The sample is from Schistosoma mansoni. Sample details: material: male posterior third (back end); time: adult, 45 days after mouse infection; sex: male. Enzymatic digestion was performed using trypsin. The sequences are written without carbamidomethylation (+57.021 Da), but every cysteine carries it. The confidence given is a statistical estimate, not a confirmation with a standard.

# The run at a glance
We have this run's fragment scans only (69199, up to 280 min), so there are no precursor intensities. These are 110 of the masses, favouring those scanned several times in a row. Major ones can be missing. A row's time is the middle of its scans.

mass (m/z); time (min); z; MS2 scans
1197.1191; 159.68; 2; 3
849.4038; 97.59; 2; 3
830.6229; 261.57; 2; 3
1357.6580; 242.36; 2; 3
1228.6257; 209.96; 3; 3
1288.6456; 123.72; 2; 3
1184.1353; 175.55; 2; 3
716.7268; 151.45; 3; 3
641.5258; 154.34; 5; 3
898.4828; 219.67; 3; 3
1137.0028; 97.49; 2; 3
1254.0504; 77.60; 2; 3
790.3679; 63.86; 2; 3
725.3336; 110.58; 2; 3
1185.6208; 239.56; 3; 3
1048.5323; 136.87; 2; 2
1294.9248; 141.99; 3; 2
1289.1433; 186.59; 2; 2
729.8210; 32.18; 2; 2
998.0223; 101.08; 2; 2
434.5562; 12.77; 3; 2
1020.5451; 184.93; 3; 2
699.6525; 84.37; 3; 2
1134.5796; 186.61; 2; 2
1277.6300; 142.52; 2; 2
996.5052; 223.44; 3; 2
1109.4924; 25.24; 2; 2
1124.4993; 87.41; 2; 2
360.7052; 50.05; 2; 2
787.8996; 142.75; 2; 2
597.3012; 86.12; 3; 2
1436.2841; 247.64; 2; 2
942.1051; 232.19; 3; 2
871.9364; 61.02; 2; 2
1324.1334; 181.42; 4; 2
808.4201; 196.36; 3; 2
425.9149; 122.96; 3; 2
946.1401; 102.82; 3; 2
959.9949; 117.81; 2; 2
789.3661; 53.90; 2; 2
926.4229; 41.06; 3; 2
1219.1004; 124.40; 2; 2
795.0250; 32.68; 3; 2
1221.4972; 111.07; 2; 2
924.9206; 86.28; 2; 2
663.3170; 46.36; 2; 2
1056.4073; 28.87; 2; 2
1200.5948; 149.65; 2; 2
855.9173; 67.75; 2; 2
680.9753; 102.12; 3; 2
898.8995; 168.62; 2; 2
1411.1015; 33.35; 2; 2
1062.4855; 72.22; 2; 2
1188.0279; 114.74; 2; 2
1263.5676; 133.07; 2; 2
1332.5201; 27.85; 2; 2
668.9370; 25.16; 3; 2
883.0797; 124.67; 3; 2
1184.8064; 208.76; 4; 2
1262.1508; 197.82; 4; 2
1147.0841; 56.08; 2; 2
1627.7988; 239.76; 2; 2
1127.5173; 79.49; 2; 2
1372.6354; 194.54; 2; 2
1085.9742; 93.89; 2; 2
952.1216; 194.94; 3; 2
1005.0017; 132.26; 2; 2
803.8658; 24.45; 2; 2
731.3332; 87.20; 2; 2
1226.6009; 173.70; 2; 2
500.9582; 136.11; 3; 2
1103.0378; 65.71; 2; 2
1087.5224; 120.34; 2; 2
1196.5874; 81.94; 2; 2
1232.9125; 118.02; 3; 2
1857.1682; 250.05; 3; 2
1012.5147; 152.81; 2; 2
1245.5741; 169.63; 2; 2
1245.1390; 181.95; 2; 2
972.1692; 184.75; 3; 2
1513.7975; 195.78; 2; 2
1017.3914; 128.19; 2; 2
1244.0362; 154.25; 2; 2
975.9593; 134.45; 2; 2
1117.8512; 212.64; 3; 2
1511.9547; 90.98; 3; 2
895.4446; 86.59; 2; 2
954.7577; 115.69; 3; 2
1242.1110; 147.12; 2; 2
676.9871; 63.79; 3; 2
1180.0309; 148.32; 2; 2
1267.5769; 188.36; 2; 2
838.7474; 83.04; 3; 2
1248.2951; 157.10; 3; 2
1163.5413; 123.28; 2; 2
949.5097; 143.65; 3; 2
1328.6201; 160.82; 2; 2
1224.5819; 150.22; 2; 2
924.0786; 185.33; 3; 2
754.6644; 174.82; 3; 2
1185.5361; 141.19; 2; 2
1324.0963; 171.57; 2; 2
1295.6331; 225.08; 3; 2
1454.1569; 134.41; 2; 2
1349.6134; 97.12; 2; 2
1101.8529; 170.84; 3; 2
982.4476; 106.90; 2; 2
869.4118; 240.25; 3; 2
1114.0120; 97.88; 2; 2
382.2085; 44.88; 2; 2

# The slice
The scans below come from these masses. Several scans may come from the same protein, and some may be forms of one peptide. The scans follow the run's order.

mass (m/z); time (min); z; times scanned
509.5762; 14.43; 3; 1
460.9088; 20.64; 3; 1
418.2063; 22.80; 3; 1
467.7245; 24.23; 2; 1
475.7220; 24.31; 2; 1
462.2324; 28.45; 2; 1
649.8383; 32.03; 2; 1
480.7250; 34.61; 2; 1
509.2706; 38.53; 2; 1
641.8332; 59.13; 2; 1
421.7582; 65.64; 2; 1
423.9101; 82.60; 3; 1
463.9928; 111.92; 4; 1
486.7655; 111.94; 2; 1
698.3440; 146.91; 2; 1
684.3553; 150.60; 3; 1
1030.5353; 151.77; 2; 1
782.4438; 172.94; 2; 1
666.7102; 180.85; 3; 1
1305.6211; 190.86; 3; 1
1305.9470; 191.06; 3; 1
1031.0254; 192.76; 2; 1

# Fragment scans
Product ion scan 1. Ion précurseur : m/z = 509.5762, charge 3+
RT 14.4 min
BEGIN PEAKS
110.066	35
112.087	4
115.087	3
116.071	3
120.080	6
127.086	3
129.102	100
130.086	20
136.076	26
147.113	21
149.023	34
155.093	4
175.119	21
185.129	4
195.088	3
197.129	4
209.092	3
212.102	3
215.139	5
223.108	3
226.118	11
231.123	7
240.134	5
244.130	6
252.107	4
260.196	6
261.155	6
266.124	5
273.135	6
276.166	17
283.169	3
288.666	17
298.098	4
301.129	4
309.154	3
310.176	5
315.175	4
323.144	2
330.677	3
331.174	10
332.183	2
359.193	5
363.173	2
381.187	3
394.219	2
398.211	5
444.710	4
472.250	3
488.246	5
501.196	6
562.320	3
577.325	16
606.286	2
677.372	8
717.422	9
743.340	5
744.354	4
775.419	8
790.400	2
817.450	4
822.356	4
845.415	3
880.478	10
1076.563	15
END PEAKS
Peptide call: DKHGPGLYTCHNK, probability 0.99
From: Purple acid phosphatase (A0A3Q0KN95)
Peak annotations:
y(1)-18	129.10
y(1)-17	130.09
immonium Y	136.08
y(1)	147.11
b(2)-18	226.12
b(2)	244.13
y(2)	261.16
b(3)-18	363.17
b(3)	381.19
y(3)	398.21
y(6)	822.36

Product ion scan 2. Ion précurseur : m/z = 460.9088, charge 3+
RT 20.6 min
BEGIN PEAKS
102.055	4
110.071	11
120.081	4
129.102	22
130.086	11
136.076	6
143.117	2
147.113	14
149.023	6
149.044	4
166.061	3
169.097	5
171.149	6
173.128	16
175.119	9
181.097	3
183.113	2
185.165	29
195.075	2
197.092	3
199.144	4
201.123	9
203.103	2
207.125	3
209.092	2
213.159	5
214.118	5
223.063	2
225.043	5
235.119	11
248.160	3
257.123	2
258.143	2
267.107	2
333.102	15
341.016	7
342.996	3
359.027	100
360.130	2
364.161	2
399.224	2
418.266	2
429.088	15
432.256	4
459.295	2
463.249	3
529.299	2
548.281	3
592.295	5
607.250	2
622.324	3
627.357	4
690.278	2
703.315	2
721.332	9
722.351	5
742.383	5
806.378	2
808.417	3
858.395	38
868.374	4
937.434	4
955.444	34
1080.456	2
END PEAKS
Peptide call: LVVNPHEENTTK, probability 0.99
From: Putative nadh-ubiquinone oxidoreductase 1, chain (G4VRD9)
Peak annotations:
immonium E	102.06
immonium H	110.07
y(1)-18	129.10
y(1)-17	130.09
y(1)	147.11
a(2)	185.17
b(2)	213.16
y(2)	248.16
int. PHE	364.16
y(4)	463.25
y(5)	592.30
y(6)-18	703.32
y(6)	721.33
y(7)	858.40
y(8)-18	937.43
y(8)	955.44

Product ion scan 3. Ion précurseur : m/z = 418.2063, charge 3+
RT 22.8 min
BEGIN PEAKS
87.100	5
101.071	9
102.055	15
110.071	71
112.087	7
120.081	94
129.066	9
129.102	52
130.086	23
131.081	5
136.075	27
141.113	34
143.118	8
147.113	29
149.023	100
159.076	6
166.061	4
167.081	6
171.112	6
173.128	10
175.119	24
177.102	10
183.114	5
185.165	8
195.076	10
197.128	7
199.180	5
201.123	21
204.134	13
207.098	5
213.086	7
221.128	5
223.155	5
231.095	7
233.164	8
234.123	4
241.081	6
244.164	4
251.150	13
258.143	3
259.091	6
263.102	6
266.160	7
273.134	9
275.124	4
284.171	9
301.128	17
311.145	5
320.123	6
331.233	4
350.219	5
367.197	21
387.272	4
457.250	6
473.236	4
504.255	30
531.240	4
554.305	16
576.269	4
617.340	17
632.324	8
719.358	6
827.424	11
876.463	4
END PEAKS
Peptide call: TGFDISPNHHK, probability 0.99
From: Purple acid phosphatase (A0A3Q0KN95)
Peak annotations:
immonium H	110.07
immonium F	120.08
y(1)-18	129.10
y(1)-17	130.09
a(2)	131.08
y(1)	147.11
b(2)	159.08
y(2)-18	266.16
y(2)	284.17
int. GFD	320.12
y(5)	632.32
y(6)	719.36

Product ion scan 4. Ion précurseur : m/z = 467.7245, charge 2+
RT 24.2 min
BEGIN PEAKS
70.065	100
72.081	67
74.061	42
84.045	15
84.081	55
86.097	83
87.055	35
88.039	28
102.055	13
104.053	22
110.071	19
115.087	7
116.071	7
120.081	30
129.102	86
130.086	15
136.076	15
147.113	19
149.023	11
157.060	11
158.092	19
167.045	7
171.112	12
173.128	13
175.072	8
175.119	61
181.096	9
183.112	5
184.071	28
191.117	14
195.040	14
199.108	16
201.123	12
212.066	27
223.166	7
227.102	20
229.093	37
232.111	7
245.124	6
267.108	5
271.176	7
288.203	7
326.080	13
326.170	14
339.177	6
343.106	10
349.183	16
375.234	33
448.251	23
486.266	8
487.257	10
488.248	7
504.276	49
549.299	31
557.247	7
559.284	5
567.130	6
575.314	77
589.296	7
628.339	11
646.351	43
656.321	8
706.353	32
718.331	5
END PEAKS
Peptide call: NNMAESLR, probability 0.99
From: Proteasome subunit beta (A0A3Q0KHT5)
Peak annotations:
immonium E-18	84.05
immonium L/I	86.10
a(1)	87.06
immonium E	102.06
immonium M	104.05
y(1)-17	158.09
y(1)	175.12
b(2)-17	212.07
b(2)	229.09
y(2)-17	271.18
y(2)	288.20
b(3)-17	343.11
y(3)	375.23
y(4)-18	486.27
y(4)	504.28
y(5)	575.31
y(6)	706.35

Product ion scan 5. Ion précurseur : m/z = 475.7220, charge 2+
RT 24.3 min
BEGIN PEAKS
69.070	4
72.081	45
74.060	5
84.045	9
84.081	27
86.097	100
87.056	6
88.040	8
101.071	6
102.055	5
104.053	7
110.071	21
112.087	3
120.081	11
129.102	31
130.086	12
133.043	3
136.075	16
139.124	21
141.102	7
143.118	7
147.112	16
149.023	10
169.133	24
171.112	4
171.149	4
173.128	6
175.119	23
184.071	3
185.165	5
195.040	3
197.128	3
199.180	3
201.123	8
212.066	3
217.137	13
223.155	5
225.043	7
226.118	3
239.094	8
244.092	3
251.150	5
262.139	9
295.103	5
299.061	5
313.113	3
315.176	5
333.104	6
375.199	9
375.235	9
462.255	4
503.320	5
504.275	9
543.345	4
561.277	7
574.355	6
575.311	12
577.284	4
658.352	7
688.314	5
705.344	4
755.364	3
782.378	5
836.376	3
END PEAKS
Compared with scan 4, the neutral mass is about 16.00 Da heavier. The peaks in common include scan 4's y(1), y(3), y(4) and y(5).
Peptide call: NNM[+15.9949]AESLR, probability 0.99
From: Proteasome subunit beta (A0A3Q0KHT5)
Peak annotations:
immonium E-18	84.05
immonium L/I	86.10
a(1)	87.06
immonium E	102.06
immonium M	104.05
immonium R-17	112.09
y(1)	175.12
b(2)-17	212.07
y(3)	375.24
y(4)	504.28
y(5)	575.31
y(6)-64	658.35
y(7)	836.38

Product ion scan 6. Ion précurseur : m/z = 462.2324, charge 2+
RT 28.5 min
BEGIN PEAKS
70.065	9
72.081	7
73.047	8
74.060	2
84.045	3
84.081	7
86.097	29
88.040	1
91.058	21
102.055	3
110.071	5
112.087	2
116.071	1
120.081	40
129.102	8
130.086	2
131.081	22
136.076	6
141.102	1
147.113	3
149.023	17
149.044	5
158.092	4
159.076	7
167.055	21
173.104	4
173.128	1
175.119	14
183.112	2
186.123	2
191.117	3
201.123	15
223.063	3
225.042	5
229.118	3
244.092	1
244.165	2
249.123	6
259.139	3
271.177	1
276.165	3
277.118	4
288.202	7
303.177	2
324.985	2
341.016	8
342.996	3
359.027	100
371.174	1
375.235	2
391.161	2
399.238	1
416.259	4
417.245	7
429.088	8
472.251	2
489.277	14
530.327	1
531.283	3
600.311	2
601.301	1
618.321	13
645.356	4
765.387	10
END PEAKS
Peptide call: SAFENVTR, probability 0.99
From: Putative nadh-ubiquinone oxidoreductase 1, chain (G4VRD9)
Peak annotations:
immonium V	72.08
immonium T	74.06
immonium E-18	84.05
immonium E	102.06
immonium R-17	112.09
immonium F	120.08
a(2)	131.08
y(1)-17	158.09
b(2)	159.08
y(1)	175.12
y(2)-17	259.14
y(2)	276.17
y(3)	375.24
int. FEN	391.16
y(4)-17	472.25
y(4)	489.28
y(5)-18	600.31
y(5)	618.32
y(6)	765.39

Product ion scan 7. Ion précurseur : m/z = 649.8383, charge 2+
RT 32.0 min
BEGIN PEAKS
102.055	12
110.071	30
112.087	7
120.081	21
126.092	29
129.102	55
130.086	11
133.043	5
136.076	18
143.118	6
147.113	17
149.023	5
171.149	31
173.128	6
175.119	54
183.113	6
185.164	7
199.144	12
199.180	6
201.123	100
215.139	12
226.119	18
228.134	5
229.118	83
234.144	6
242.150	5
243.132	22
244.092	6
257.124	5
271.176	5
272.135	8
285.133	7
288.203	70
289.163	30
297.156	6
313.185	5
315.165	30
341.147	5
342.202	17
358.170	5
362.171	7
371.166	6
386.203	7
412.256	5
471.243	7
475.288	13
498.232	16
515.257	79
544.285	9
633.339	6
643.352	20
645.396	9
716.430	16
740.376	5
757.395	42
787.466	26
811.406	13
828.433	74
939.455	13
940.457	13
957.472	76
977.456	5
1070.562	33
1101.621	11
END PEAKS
Peptide call: DLLEANKPENR, probability 0.99
From: Purple acid phosphatase (A0A3Q0KN95)
Peak annotations:
immonium E	102.06
immonium R-17	112.09
y(1)	175.12
a(2)	201.12
int. LE-28	215.14
b(2)	229.12
int. LE	243.13
int. EN	244.09
y(2)-17	272.14
y(2)	289.16
int. PEN	341.15
b(3)	342.20
b(4)	471.24
y(4)-17	498.23
y(4)	515.26
y(5)	643.35
y(6)	757.40
y(7)-17	811.41
y(7)	828.43
y(8)	957.47
y(9)	1070.56

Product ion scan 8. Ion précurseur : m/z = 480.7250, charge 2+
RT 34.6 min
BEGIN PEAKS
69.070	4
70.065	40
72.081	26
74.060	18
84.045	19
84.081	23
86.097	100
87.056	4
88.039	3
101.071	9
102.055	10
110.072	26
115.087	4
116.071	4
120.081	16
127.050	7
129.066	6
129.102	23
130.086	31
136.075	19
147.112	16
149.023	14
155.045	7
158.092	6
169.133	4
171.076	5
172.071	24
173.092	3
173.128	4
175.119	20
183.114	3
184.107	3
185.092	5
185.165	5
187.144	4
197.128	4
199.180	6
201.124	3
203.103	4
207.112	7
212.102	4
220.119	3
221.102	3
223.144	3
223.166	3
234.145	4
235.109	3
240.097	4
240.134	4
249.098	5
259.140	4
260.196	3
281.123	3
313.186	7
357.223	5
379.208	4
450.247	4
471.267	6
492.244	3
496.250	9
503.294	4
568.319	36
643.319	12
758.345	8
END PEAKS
Peptide call: TTDFGYTR, probability 0.99
From: Purple acid phosphatase (A0A3Q0KN95)
Peak annotations:
a(1)	74.06
immonium D	88.04
immonium F	120.08
immonium Y	136.08
y(1)-17	158.09
y(1)	175.12
b(2)-18	185.09
b(2)	203.10
y(2)-17	259.14
y(4)	496.25
y(5)	643.32
y(6)	758.35

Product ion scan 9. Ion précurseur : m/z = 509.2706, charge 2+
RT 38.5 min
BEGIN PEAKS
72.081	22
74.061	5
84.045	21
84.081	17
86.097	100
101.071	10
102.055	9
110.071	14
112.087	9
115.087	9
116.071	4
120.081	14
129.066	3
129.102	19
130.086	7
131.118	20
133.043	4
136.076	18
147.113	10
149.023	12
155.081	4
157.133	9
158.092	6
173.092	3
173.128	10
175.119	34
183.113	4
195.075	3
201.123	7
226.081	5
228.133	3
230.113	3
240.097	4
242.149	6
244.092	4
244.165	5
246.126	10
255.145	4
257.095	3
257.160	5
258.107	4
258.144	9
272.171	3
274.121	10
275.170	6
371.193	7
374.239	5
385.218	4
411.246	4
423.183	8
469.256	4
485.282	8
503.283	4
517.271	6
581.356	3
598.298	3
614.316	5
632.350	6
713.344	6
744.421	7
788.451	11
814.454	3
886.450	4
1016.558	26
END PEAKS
Peptide call: LCIQEVQK, probability 0.99
From: Proteasome subunit beta (A0A3Q0KHT5)
Peak annotations:
immonium V	72.08
immonium E-18	84.05
immonium K-17	84.08
immonium L/I	86.10
immonium Q	101.07
immonium E	102.06
y(1)-18	129.10
y(1)-17	130.09
immonium C(cam)	133.04
y(1)	147.11
a(2)	246.13
y(2)-18	257.16
y(2)-17	258.14
b(2)	274.12
y(2)	275.17
int. IQE	371.19
y(3)	374.24
y(4)	503.28
y(5)-17	614.32
y(6)	744.42
y(7)-18	886.45

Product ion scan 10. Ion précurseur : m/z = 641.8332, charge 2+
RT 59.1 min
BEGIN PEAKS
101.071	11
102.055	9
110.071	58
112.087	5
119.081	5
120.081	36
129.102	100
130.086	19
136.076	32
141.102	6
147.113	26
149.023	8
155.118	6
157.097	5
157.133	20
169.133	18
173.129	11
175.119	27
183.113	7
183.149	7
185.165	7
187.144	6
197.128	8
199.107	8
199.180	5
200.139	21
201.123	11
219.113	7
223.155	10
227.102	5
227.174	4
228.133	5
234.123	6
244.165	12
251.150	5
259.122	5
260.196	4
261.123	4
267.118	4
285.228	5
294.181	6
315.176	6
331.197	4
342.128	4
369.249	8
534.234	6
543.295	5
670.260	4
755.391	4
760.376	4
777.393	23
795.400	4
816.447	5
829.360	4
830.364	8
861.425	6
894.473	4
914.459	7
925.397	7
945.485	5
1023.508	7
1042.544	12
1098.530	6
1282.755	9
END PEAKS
Peptide call: ALPSHPYWSPK, probability 0.99
From: Purple acid phosphatase (A0A3Q0KN95)
Peak annotations:
immonium H	110.07
y(1)-18	129.10
y(1)-17	130.09
immonium Y	136.08
y(1)	147.11
a(2)	157.13
y(2)	244.17
y(3)	331.20
int. PYWS	534.23
y(6)	777.39
y(7)	914.46
y(9)	1098.53

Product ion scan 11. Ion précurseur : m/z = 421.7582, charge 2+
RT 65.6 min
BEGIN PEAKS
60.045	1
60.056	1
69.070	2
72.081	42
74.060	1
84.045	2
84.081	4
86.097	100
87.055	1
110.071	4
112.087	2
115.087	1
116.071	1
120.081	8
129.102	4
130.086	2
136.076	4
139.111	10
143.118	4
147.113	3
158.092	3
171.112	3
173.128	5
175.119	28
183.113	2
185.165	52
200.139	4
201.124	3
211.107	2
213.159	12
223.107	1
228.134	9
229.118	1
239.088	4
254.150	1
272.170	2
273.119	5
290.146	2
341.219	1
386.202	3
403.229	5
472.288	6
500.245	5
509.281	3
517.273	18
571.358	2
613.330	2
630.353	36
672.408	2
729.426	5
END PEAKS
Peptide call: LVINLDR, probability 0.99
From: Proteasome subunit beta (A0A3Q0KHT5)
Peak annotations:
immonium V	72.08
immonium L/I	86.10
immonium N	87.06
immonium R-17	112.09
y(1)-17	158.09
y(1)	175.12
a(2)	185.17
int. IN-28	200.14
int. LD-28	201.12
b(2)	213.16
int. IN	228.13
int. LD	229.12
y(2)-17	273.12
y(2)	290.15
int. INL	341.22
y(3)-17	386.20
y(3)	403.23
y(4)-17	500.25
y(4)	517.27
y(5)-17	613.33
y(5)	630.35
y(6)	729.43

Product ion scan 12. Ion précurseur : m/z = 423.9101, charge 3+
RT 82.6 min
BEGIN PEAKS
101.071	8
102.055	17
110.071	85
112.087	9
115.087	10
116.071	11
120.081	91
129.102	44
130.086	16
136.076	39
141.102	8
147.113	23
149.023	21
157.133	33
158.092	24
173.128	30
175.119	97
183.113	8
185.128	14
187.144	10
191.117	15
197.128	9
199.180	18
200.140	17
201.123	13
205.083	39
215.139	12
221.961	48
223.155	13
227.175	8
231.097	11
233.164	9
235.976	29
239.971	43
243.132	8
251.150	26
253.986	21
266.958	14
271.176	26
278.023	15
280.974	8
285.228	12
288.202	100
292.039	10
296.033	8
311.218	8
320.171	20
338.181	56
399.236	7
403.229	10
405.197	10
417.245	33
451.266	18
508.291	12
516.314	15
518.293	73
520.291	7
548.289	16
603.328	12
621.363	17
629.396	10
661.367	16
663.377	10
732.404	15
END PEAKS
Peptide call: SLHLSTLTEIR, probability 0.99
From: Laminin subunit alpha-1 (A0A5K4FDV5)
Peak annotations:
immonium E	102.06
immonium H	110.07
immonium R-17	112.09
y(1)-17	158.09
a(2)	173.13
y(1)	175.12
b(2)-18	183.11
b(2)	201.12
y(2)-17	271.18
y(2)	288.20
b(3)	338.18
y(3)-18	399.24
y(3)	417.25
b(4)	451.27
y(4)	518.29
b(5)-18	520.29

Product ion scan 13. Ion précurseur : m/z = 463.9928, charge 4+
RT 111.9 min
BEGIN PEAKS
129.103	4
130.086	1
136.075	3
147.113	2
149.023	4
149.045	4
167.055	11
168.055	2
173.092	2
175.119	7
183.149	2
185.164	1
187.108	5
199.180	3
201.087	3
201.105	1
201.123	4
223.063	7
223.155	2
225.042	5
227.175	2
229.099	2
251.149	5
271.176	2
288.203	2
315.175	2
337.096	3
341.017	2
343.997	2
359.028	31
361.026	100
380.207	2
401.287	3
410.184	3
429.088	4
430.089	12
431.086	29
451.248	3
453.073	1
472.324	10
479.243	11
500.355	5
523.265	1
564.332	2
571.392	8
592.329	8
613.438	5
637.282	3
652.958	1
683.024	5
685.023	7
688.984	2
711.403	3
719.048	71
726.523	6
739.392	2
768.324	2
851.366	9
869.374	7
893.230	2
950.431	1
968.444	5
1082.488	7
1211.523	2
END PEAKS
Peptide call: MHRPDMTVNEAVALLR, probability 0.90
From: Proteasome subunit beta (A0A3Q0KHT5)
Peak annotations:
y(1)	175.12
y(2)-17	271.18
y(2)	288.20
y(3)	401.29
y(4)	472.32
y(5)	571.39
b(5)	637.28
b(6)	768.32
b(7)-18	851.37
b(7)	869.37
b(8)-18	950.43
b(8)	968.44
b(9)	1082.49
b(10)	1211.52

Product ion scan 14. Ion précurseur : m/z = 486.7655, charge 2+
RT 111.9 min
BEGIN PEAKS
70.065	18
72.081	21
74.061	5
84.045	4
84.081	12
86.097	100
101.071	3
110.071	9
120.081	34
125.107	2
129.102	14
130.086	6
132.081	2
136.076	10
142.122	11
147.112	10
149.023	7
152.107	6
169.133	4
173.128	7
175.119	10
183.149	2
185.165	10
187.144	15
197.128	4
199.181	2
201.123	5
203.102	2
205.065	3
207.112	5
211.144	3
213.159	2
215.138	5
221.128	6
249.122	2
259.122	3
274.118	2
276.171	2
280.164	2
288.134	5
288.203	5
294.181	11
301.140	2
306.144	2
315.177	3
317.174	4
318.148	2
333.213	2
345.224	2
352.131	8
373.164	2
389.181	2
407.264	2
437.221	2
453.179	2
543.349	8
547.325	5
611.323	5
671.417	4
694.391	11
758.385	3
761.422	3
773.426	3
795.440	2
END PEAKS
Peptide call: LTFGM[+15.9949]IFK, probability 0.99
From: Putative nadh-ubiquinone oxidoreductase 1, chain (G4VRD9)
Peak annotations:
immonium T	74.06
immonium K-17	84.08
immonium L/I	86.10
immonium F	120.08
y(1)-18	129.10
y(1)-17	130.09
y(1)	147.11
a(2)	187.14
b(2)-18	197.13
int. GM[+15.9949]	205.07
b(2)	215.14
int. TF-28	221.13
int. TF	249.12
y(2)-18	276.17
int. TFG-18	288.13
y(2)	294.18
int. TFG	306.14
int. GM[+15.9949]I	318.15
int. FGM[+15.9949]	352.13
y(3)	407.26
int. TFGM[+15.9949]	453.18
y(5)-64	547.33
y(5)	611.32
y(6)-64	694.39
y(6)	758.39
y(7)-64	795.44

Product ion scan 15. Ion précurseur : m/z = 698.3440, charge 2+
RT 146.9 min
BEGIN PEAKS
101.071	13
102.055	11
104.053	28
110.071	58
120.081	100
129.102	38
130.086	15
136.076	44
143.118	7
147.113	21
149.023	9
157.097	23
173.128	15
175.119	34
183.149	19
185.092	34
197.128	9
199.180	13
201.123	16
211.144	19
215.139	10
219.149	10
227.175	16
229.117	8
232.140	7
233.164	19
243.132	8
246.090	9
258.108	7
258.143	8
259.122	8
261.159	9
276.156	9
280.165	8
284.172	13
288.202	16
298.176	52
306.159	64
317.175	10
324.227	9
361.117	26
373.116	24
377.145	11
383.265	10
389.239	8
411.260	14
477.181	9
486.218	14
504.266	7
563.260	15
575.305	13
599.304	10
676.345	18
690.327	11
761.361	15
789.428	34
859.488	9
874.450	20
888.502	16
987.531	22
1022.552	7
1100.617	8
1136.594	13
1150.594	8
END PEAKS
Peptide call: MNDFVLLAADMR, probability 0.99
From: Proteasome subunit beta (A0A3Q0KHT5)
Peak annotations:
immonium M	104.05
immonium F	120.08
y(1)	175.12
b(2)	246.09
int. AAD	258.11
y(2)	306.16
b(3)	361.12
int. NDF	377.15
y(5)	563.26
y(6)	676.35
y(7)	789.43
y(8)	888.50
y(10)	1150.59

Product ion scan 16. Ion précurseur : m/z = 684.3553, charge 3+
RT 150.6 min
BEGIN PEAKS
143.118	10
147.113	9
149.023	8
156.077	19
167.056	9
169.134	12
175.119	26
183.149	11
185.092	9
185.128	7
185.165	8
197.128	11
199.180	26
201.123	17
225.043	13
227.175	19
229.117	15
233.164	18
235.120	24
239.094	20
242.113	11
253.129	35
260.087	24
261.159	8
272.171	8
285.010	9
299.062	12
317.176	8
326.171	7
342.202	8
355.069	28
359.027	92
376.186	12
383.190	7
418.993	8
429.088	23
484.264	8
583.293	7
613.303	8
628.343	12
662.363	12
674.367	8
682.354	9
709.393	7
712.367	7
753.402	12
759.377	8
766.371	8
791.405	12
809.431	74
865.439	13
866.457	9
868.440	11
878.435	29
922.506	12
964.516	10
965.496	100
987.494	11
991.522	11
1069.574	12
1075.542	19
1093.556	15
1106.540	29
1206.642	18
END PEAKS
Peptide call: SGDMDLLIIQPGHAEWIR, probability 0.90
From: Laminin subunit alpha-1 (A0A5K4FDV5)
Peak annotations:
y(1)	175.12
b(3)	260.09
int. DLL	342.20
y(5)	674.37
y(7)	868.44
y(8)	965.50
y(9)-18	1075.54
y(9)	1093.56
y(10)	1206.64
Another precursor seems to contribute: VPIDVNAMNIDLMSISGHK (3+, m/z 685.35): y(1) 147.11, b(2) 197.13, y(6) 628.34, b(7) 709.39, y(7) 759.38, y(9) 987.49

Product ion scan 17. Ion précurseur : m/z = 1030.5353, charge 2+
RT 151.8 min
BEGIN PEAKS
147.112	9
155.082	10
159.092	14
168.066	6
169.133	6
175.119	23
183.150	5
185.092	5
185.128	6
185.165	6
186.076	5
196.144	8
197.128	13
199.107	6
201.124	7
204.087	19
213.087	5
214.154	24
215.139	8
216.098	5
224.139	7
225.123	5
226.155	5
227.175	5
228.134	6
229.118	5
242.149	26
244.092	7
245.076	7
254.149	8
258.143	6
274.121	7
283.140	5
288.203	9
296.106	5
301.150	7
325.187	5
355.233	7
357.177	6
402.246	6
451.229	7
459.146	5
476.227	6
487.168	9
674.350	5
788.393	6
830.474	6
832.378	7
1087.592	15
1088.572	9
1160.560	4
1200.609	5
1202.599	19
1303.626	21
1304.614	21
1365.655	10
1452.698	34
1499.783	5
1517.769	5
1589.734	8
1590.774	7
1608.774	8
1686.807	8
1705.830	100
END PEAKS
Peptide call: QIIPGVSYDEQSVLENIR, probability 0.99
From: Laminin subunit alpha-1 (A0A5K4FDV5)
Peak annotations:
int. PG	155.08
y(1)	175.12
a(2)	214.15
int. QS	216.10
b(2)-18	224.14
b(2)-17	225.12
int. II	227.18
int. NI	228.13
b(2)	242.15
int. EN	244.09
int. DE	245.08
int. PGV	254.15
y(2)	288.20
b(3)	355.23
int. LEN	357.18
y(3)	402.25
y(7)	830.47
y(10)	1202.60
y(11)	1365.66
y(12)	1452.70
y(14)-18	1590.77
y(14)	1608.77
y(15)	1705.83

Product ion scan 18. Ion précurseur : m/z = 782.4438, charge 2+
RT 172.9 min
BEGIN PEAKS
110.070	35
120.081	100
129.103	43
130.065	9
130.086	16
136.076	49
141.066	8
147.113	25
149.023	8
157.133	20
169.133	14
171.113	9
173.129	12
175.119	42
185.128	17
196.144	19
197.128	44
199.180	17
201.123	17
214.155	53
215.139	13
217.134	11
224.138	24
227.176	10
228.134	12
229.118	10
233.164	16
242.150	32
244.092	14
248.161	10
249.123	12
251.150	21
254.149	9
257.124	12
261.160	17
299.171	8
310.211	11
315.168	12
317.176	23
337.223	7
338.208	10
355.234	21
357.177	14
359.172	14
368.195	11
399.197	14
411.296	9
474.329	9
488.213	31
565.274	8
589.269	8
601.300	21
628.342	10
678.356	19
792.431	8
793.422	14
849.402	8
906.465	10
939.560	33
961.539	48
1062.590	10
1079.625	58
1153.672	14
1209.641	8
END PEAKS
Peptide call: QLIFTPFNELLTK, probability 0.99
From: Laminin subunit alpha-1 (A0A5K4FDV5)
Peak annotations:
immonium F	120.08
y(1)-18	129.10
y(1)-17	130.09
y(1)	147.11
a(2)	214.16
b(2)-18	224.14
b(2)	242.15
y(2)	248.16
b(3)-18	337.22
b(3)-17	338.21
b(3)	355.23
int. NEL	357.18
int. PFN	359.17
y(4)	474.33
int. PFNE	488.21
int. PFNEL	601.30
y(8)	961.54
y(9)	1062.59
y(10)	1209.64

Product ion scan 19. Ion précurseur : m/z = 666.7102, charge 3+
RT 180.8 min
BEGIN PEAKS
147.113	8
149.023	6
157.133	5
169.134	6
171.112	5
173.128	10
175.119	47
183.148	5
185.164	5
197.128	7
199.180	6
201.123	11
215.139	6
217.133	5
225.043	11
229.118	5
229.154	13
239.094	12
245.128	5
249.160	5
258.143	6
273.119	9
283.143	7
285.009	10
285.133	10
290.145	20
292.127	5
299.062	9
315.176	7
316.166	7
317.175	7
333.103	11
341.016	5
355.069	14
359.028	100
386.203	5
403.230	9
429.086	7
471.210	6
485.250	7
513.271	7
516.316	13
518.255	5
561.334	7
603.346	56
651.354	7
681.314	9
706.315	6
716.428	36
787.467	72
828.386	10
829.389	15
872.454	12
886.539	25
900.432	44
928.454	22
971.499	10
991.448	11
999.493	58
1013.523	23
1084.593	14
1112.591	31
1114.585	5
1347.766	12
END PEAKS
Peptide call: VPFAVHGYGALVALSILDR, probability 0.99
From: Proteasome subunit beta (A0A3Q0KHT5)
Peak annotations:
a(2)	169.13
int. AV	171.11
int. LS-28	173.13
y(1)	175.12
b(2)	197.13
int. LS	201.12
int. PF-28	217.13
int. LD	229.12
int. PF	245.13
y(2)-17	273.12
y(2)	290.15
int. YGA	292.13
int. PFA	316.17
b(6)-18(2+)	317.18
y(3)-17	386.20
y(3)	403.23
y(4)	516.32
y(5)	603.35
b(6)	651.35
y(6)	716.43
y(7)	787.47
y(8)	886.54
b(9)	928.45
b(10)	999.49
a(11)	1084.59
b(11)	1112.59
y(13)	1347.77

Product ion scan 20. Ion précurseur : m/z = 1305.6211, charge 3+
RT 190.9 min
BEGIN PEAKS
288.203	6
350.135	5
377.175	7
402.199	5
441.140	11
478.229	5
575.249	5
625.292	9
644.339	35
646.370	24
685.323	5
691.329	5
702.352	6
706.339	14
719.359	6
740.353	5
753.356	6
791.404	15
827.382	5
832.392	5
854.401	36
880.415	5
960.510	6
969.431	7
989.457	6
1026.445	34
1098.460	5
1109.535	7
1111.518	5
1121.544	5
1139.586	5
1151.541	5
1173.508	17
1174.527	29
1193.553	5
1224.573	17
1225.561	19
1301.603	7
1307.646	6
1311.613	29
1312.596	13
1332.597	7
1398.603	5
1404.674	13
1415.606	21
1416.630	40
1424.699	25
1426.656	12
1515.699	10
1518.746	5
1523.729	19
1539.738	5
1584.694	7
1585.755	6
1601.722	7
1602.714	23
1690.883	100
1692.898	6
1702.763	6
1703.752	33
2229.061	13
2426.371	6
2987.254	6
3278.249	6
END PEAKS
Peptide call: IGFTN[+0.9840]GKPSQSGEVYLADYAITSVNQFGDTQFTDSR, probability 0.60
From: Laminin subunit alpha-1 (A0A5K4FDV5), if the peptide is right
Peak annotations:
int. ADY	350.14
y(3)	377.18
int. TN[+0.9840]GK	402.20
y(4)	478.23
y(5)	625.29
b(14)(2+)	702.35
b(7)	719.36
y(6)	753.36
y(7)	854.40
y(8)	969.43
y(9)	1026.45
y(10)	1173.51
b(25)(2+)	1307.65
y(12)-17	1398.60
y(12)	1415.61
y(14)-17	1584.69
y(14)	1601.72
y(15)	1702.76

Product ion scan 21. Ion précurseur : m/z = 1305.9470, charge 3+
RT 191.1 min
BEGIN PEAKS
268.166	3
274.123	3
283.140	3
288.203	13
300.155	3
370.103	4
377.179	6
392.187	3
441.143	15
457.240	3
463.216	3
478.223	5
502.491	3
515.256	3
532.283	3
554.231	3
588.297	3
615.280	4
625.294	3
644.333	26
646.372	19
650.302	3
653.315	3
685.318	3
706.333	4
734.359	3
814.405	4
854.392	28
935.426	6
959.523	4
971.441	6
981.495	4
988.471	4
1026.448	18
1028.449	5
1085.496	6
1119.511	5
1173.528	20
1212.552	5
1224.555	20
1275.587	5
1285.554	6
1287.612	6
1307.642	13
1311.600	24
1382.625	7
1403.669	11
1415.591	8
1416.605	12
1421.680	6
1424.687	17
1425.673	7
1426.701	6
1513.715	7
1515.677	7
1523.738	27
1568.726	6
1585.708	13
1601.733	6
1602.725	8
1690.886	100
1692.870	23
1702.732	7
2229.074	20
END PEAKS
Peptide call: IGFTNGKPSQSGEVYLADYAITSVN[+0.9840]QFGDTQFTDSR as its M+1 isotope, probability 0.55 or IGFTN[+0.9840]GKPSQSGEVYLADYAITSVNQFGDTQFTDSR as its M+1 isotope, probability 0.15 or IGFTNGKPSQSGEVYLADYAITSVNQ[+0.9840]FGDTQFTDSR as its M+1 isotope, probability 0.15
From: Laminin subunit alpha-1 (A0A5K4FDV5)
Peak annotations for the first candidate:
int. LAD	300.16
y(3)	377.18
y(4)	478.22
b(5)-18	515.26
y(5)	625.29
y(7)	854.39
y(17)-18(2+)	935.43
y(9)	1026.45
y(10)	1173.53
b(25)(2+)	1307.64
y(12)	1416.61
y(13)	1515.68
y(14)	1602.73

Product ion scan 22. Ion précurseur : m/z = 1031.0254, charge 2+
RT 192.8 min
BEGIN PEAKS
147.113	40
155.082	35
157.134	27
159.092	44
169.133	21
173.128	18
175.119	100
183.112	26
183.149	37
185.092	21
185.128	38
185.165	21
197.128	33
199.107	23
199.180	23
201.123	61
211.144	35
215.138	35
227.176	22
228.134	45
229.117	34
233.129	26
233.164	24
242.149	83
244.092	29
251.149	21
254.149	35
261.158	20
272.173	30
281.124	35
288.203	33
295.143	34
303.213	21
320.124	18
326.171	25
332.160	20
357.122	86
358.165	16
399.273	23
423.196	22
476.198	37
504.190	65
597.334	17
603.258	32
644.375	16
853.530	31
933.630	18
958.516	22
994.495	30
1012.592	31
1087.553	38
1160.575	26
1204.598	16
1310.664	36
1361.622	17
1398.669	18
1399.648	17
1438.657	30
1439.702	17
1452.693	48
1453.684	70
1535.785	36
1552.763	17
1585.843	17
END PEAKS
Peptide call: QIIPGVSYDEQ[+0.9840]SVLENIR, probability 0.40 or QIIPGVSYDEQSVLEN[+0.9840]IR, probability 0.05
From: Laminin subunit alpha-1 (A0A5K4FDV5), if the peptide is right
Peak annotations for the first candidate:
y(1)	175.12
b(2)	242.15
y(2)	288.20
y(5)	644.38
y(12)	1453.68
y(13)	1552.76

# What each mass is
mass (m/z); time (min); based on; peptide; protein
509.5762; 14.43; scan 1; DKHGPGLYTCHNK; Purple acid phosphatase (A0A3Q0KN95)
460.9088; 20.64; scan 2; LVVNPHEENTTK; Putative nadh-ubiquinone oxidoreductase 1, chain (G4VRD9)
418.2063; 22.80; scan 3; TGFDISPNHHK; Purple acid phosphatase (A0A3Q0KN95)
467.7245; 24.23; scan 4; NNMAESLR; Proteasome subunit beta (A0A3Q0KHT5)
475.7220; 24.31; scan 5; NNM[+15.9949]AESLR; Proteasome subunit beta (A0A3Q0KHT5)
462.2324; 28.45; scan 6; SAFENVTR; Putative nadh-ubiquinone oxidoreductase 1, chain (G4VRD9)
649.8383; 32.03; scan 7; DLLEANKPENR; Purple acid phosphatase (A0A3Q0KN95)
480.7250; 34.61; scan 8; TTDFGYTR; Purple acid phosphatase (A0A3Q0KN95)
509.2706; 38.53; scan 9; LCIQEVQK; Proteasome subunit beta (A0A3Q0KHT5)
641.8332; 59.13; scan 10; ALPSHPYWSPK; Purple acid phosphatase (A0A3Q0KN95)
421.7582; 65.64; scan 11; LVINLDR; Proteasome subunit beta (A0A3Q0KHT5)
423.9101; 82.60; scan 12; SLHLSTLTEIR; Laminin subunit alpha-1 (A0A5K4FDV5)
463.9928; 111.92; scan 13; MHRPDMTVNEAVALLR; Proteasome subunit beta (A0A3Q0KHT5)
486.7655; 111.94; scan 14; LTFGM[+15.9949]IFK; Putative nadh-ubiquinone oxidoreductase 1, chain (G4VRD9)
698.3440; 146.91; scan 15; MNDFVLLAADMR; Proteasome subunit beta (A0A3Q0KHT5)
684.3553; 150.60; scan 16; SGDMDLLIIQPGHAEWIR; Laminin subunit alpha-1 (A0A5K4FDV5)
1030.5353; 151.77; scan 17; QIIPGVSYDEQSVLENIR; Laminin subunit alpha-1 (A0A5K4FDV5)
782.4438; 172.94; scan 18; QLIFTPFNELLTK; Laminin subunit alpha-1 (A0A5K4FDV5)
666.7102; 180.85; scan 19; VPFAVHGYGALVALSILDR; Proteasome subunit beta (A0A3Q0KHT5)
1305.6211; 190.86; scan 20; IGFTN[+0.9840]GKPSQSGEVYLADYAITSVNQFGDTQFTDSR (uncertain); Laminin subunit alpha-1 (A0A5K4FDV5), if the peptide is right
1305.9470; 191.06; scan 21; IGFTNGKPSQSGEVYLADYAITSVN[+0.9840]QFGDTQFTDSR as its M+1 isotope (uncertain); Laminin subunit alpha-1 (A0A5K4FDV5)
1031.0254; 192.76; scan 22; QIIPGVSYDEQ[+0.9840]SVLENIR (only a guess); Laminin subunit alpha-1 (A0A5K4FDV5), if the peptide is right

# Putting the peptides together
- Scans 1, 3, 7, 8 and 10: 5 peptides of Purple acid phosphatase (A0A3Q0KN95). These scans cover residues 121-131, 265-275, 309-319, 402-409 and 442-454 of its 465 residues.
- Scans 2, 6 and 14: 3 peptides of Putative nadh-ubiquinone oxidoreductase 1, chain (G4VRD9). These scans cover residues 34-53 and 66-73 of its 206 residues.
- Scans 4, 5, 9, 11, 13, 15 and 19: 6 peptides of Proteasome subunit beta (A0A3Q0KHT5). These scans cover residues 1-12, 78-85, 119-161 and 163-169 of its 193 residues.
- Scans 12, 16, 17, 18 and 21: 5 peptides of Laminin subunit alpha-1 (A0A5K4FDV5). These scans cover residues 2864-2899, 2957-2974, 3207-3237 and 3649-3659 of its 3681 residues. Scans 20 and 22 may belong here too.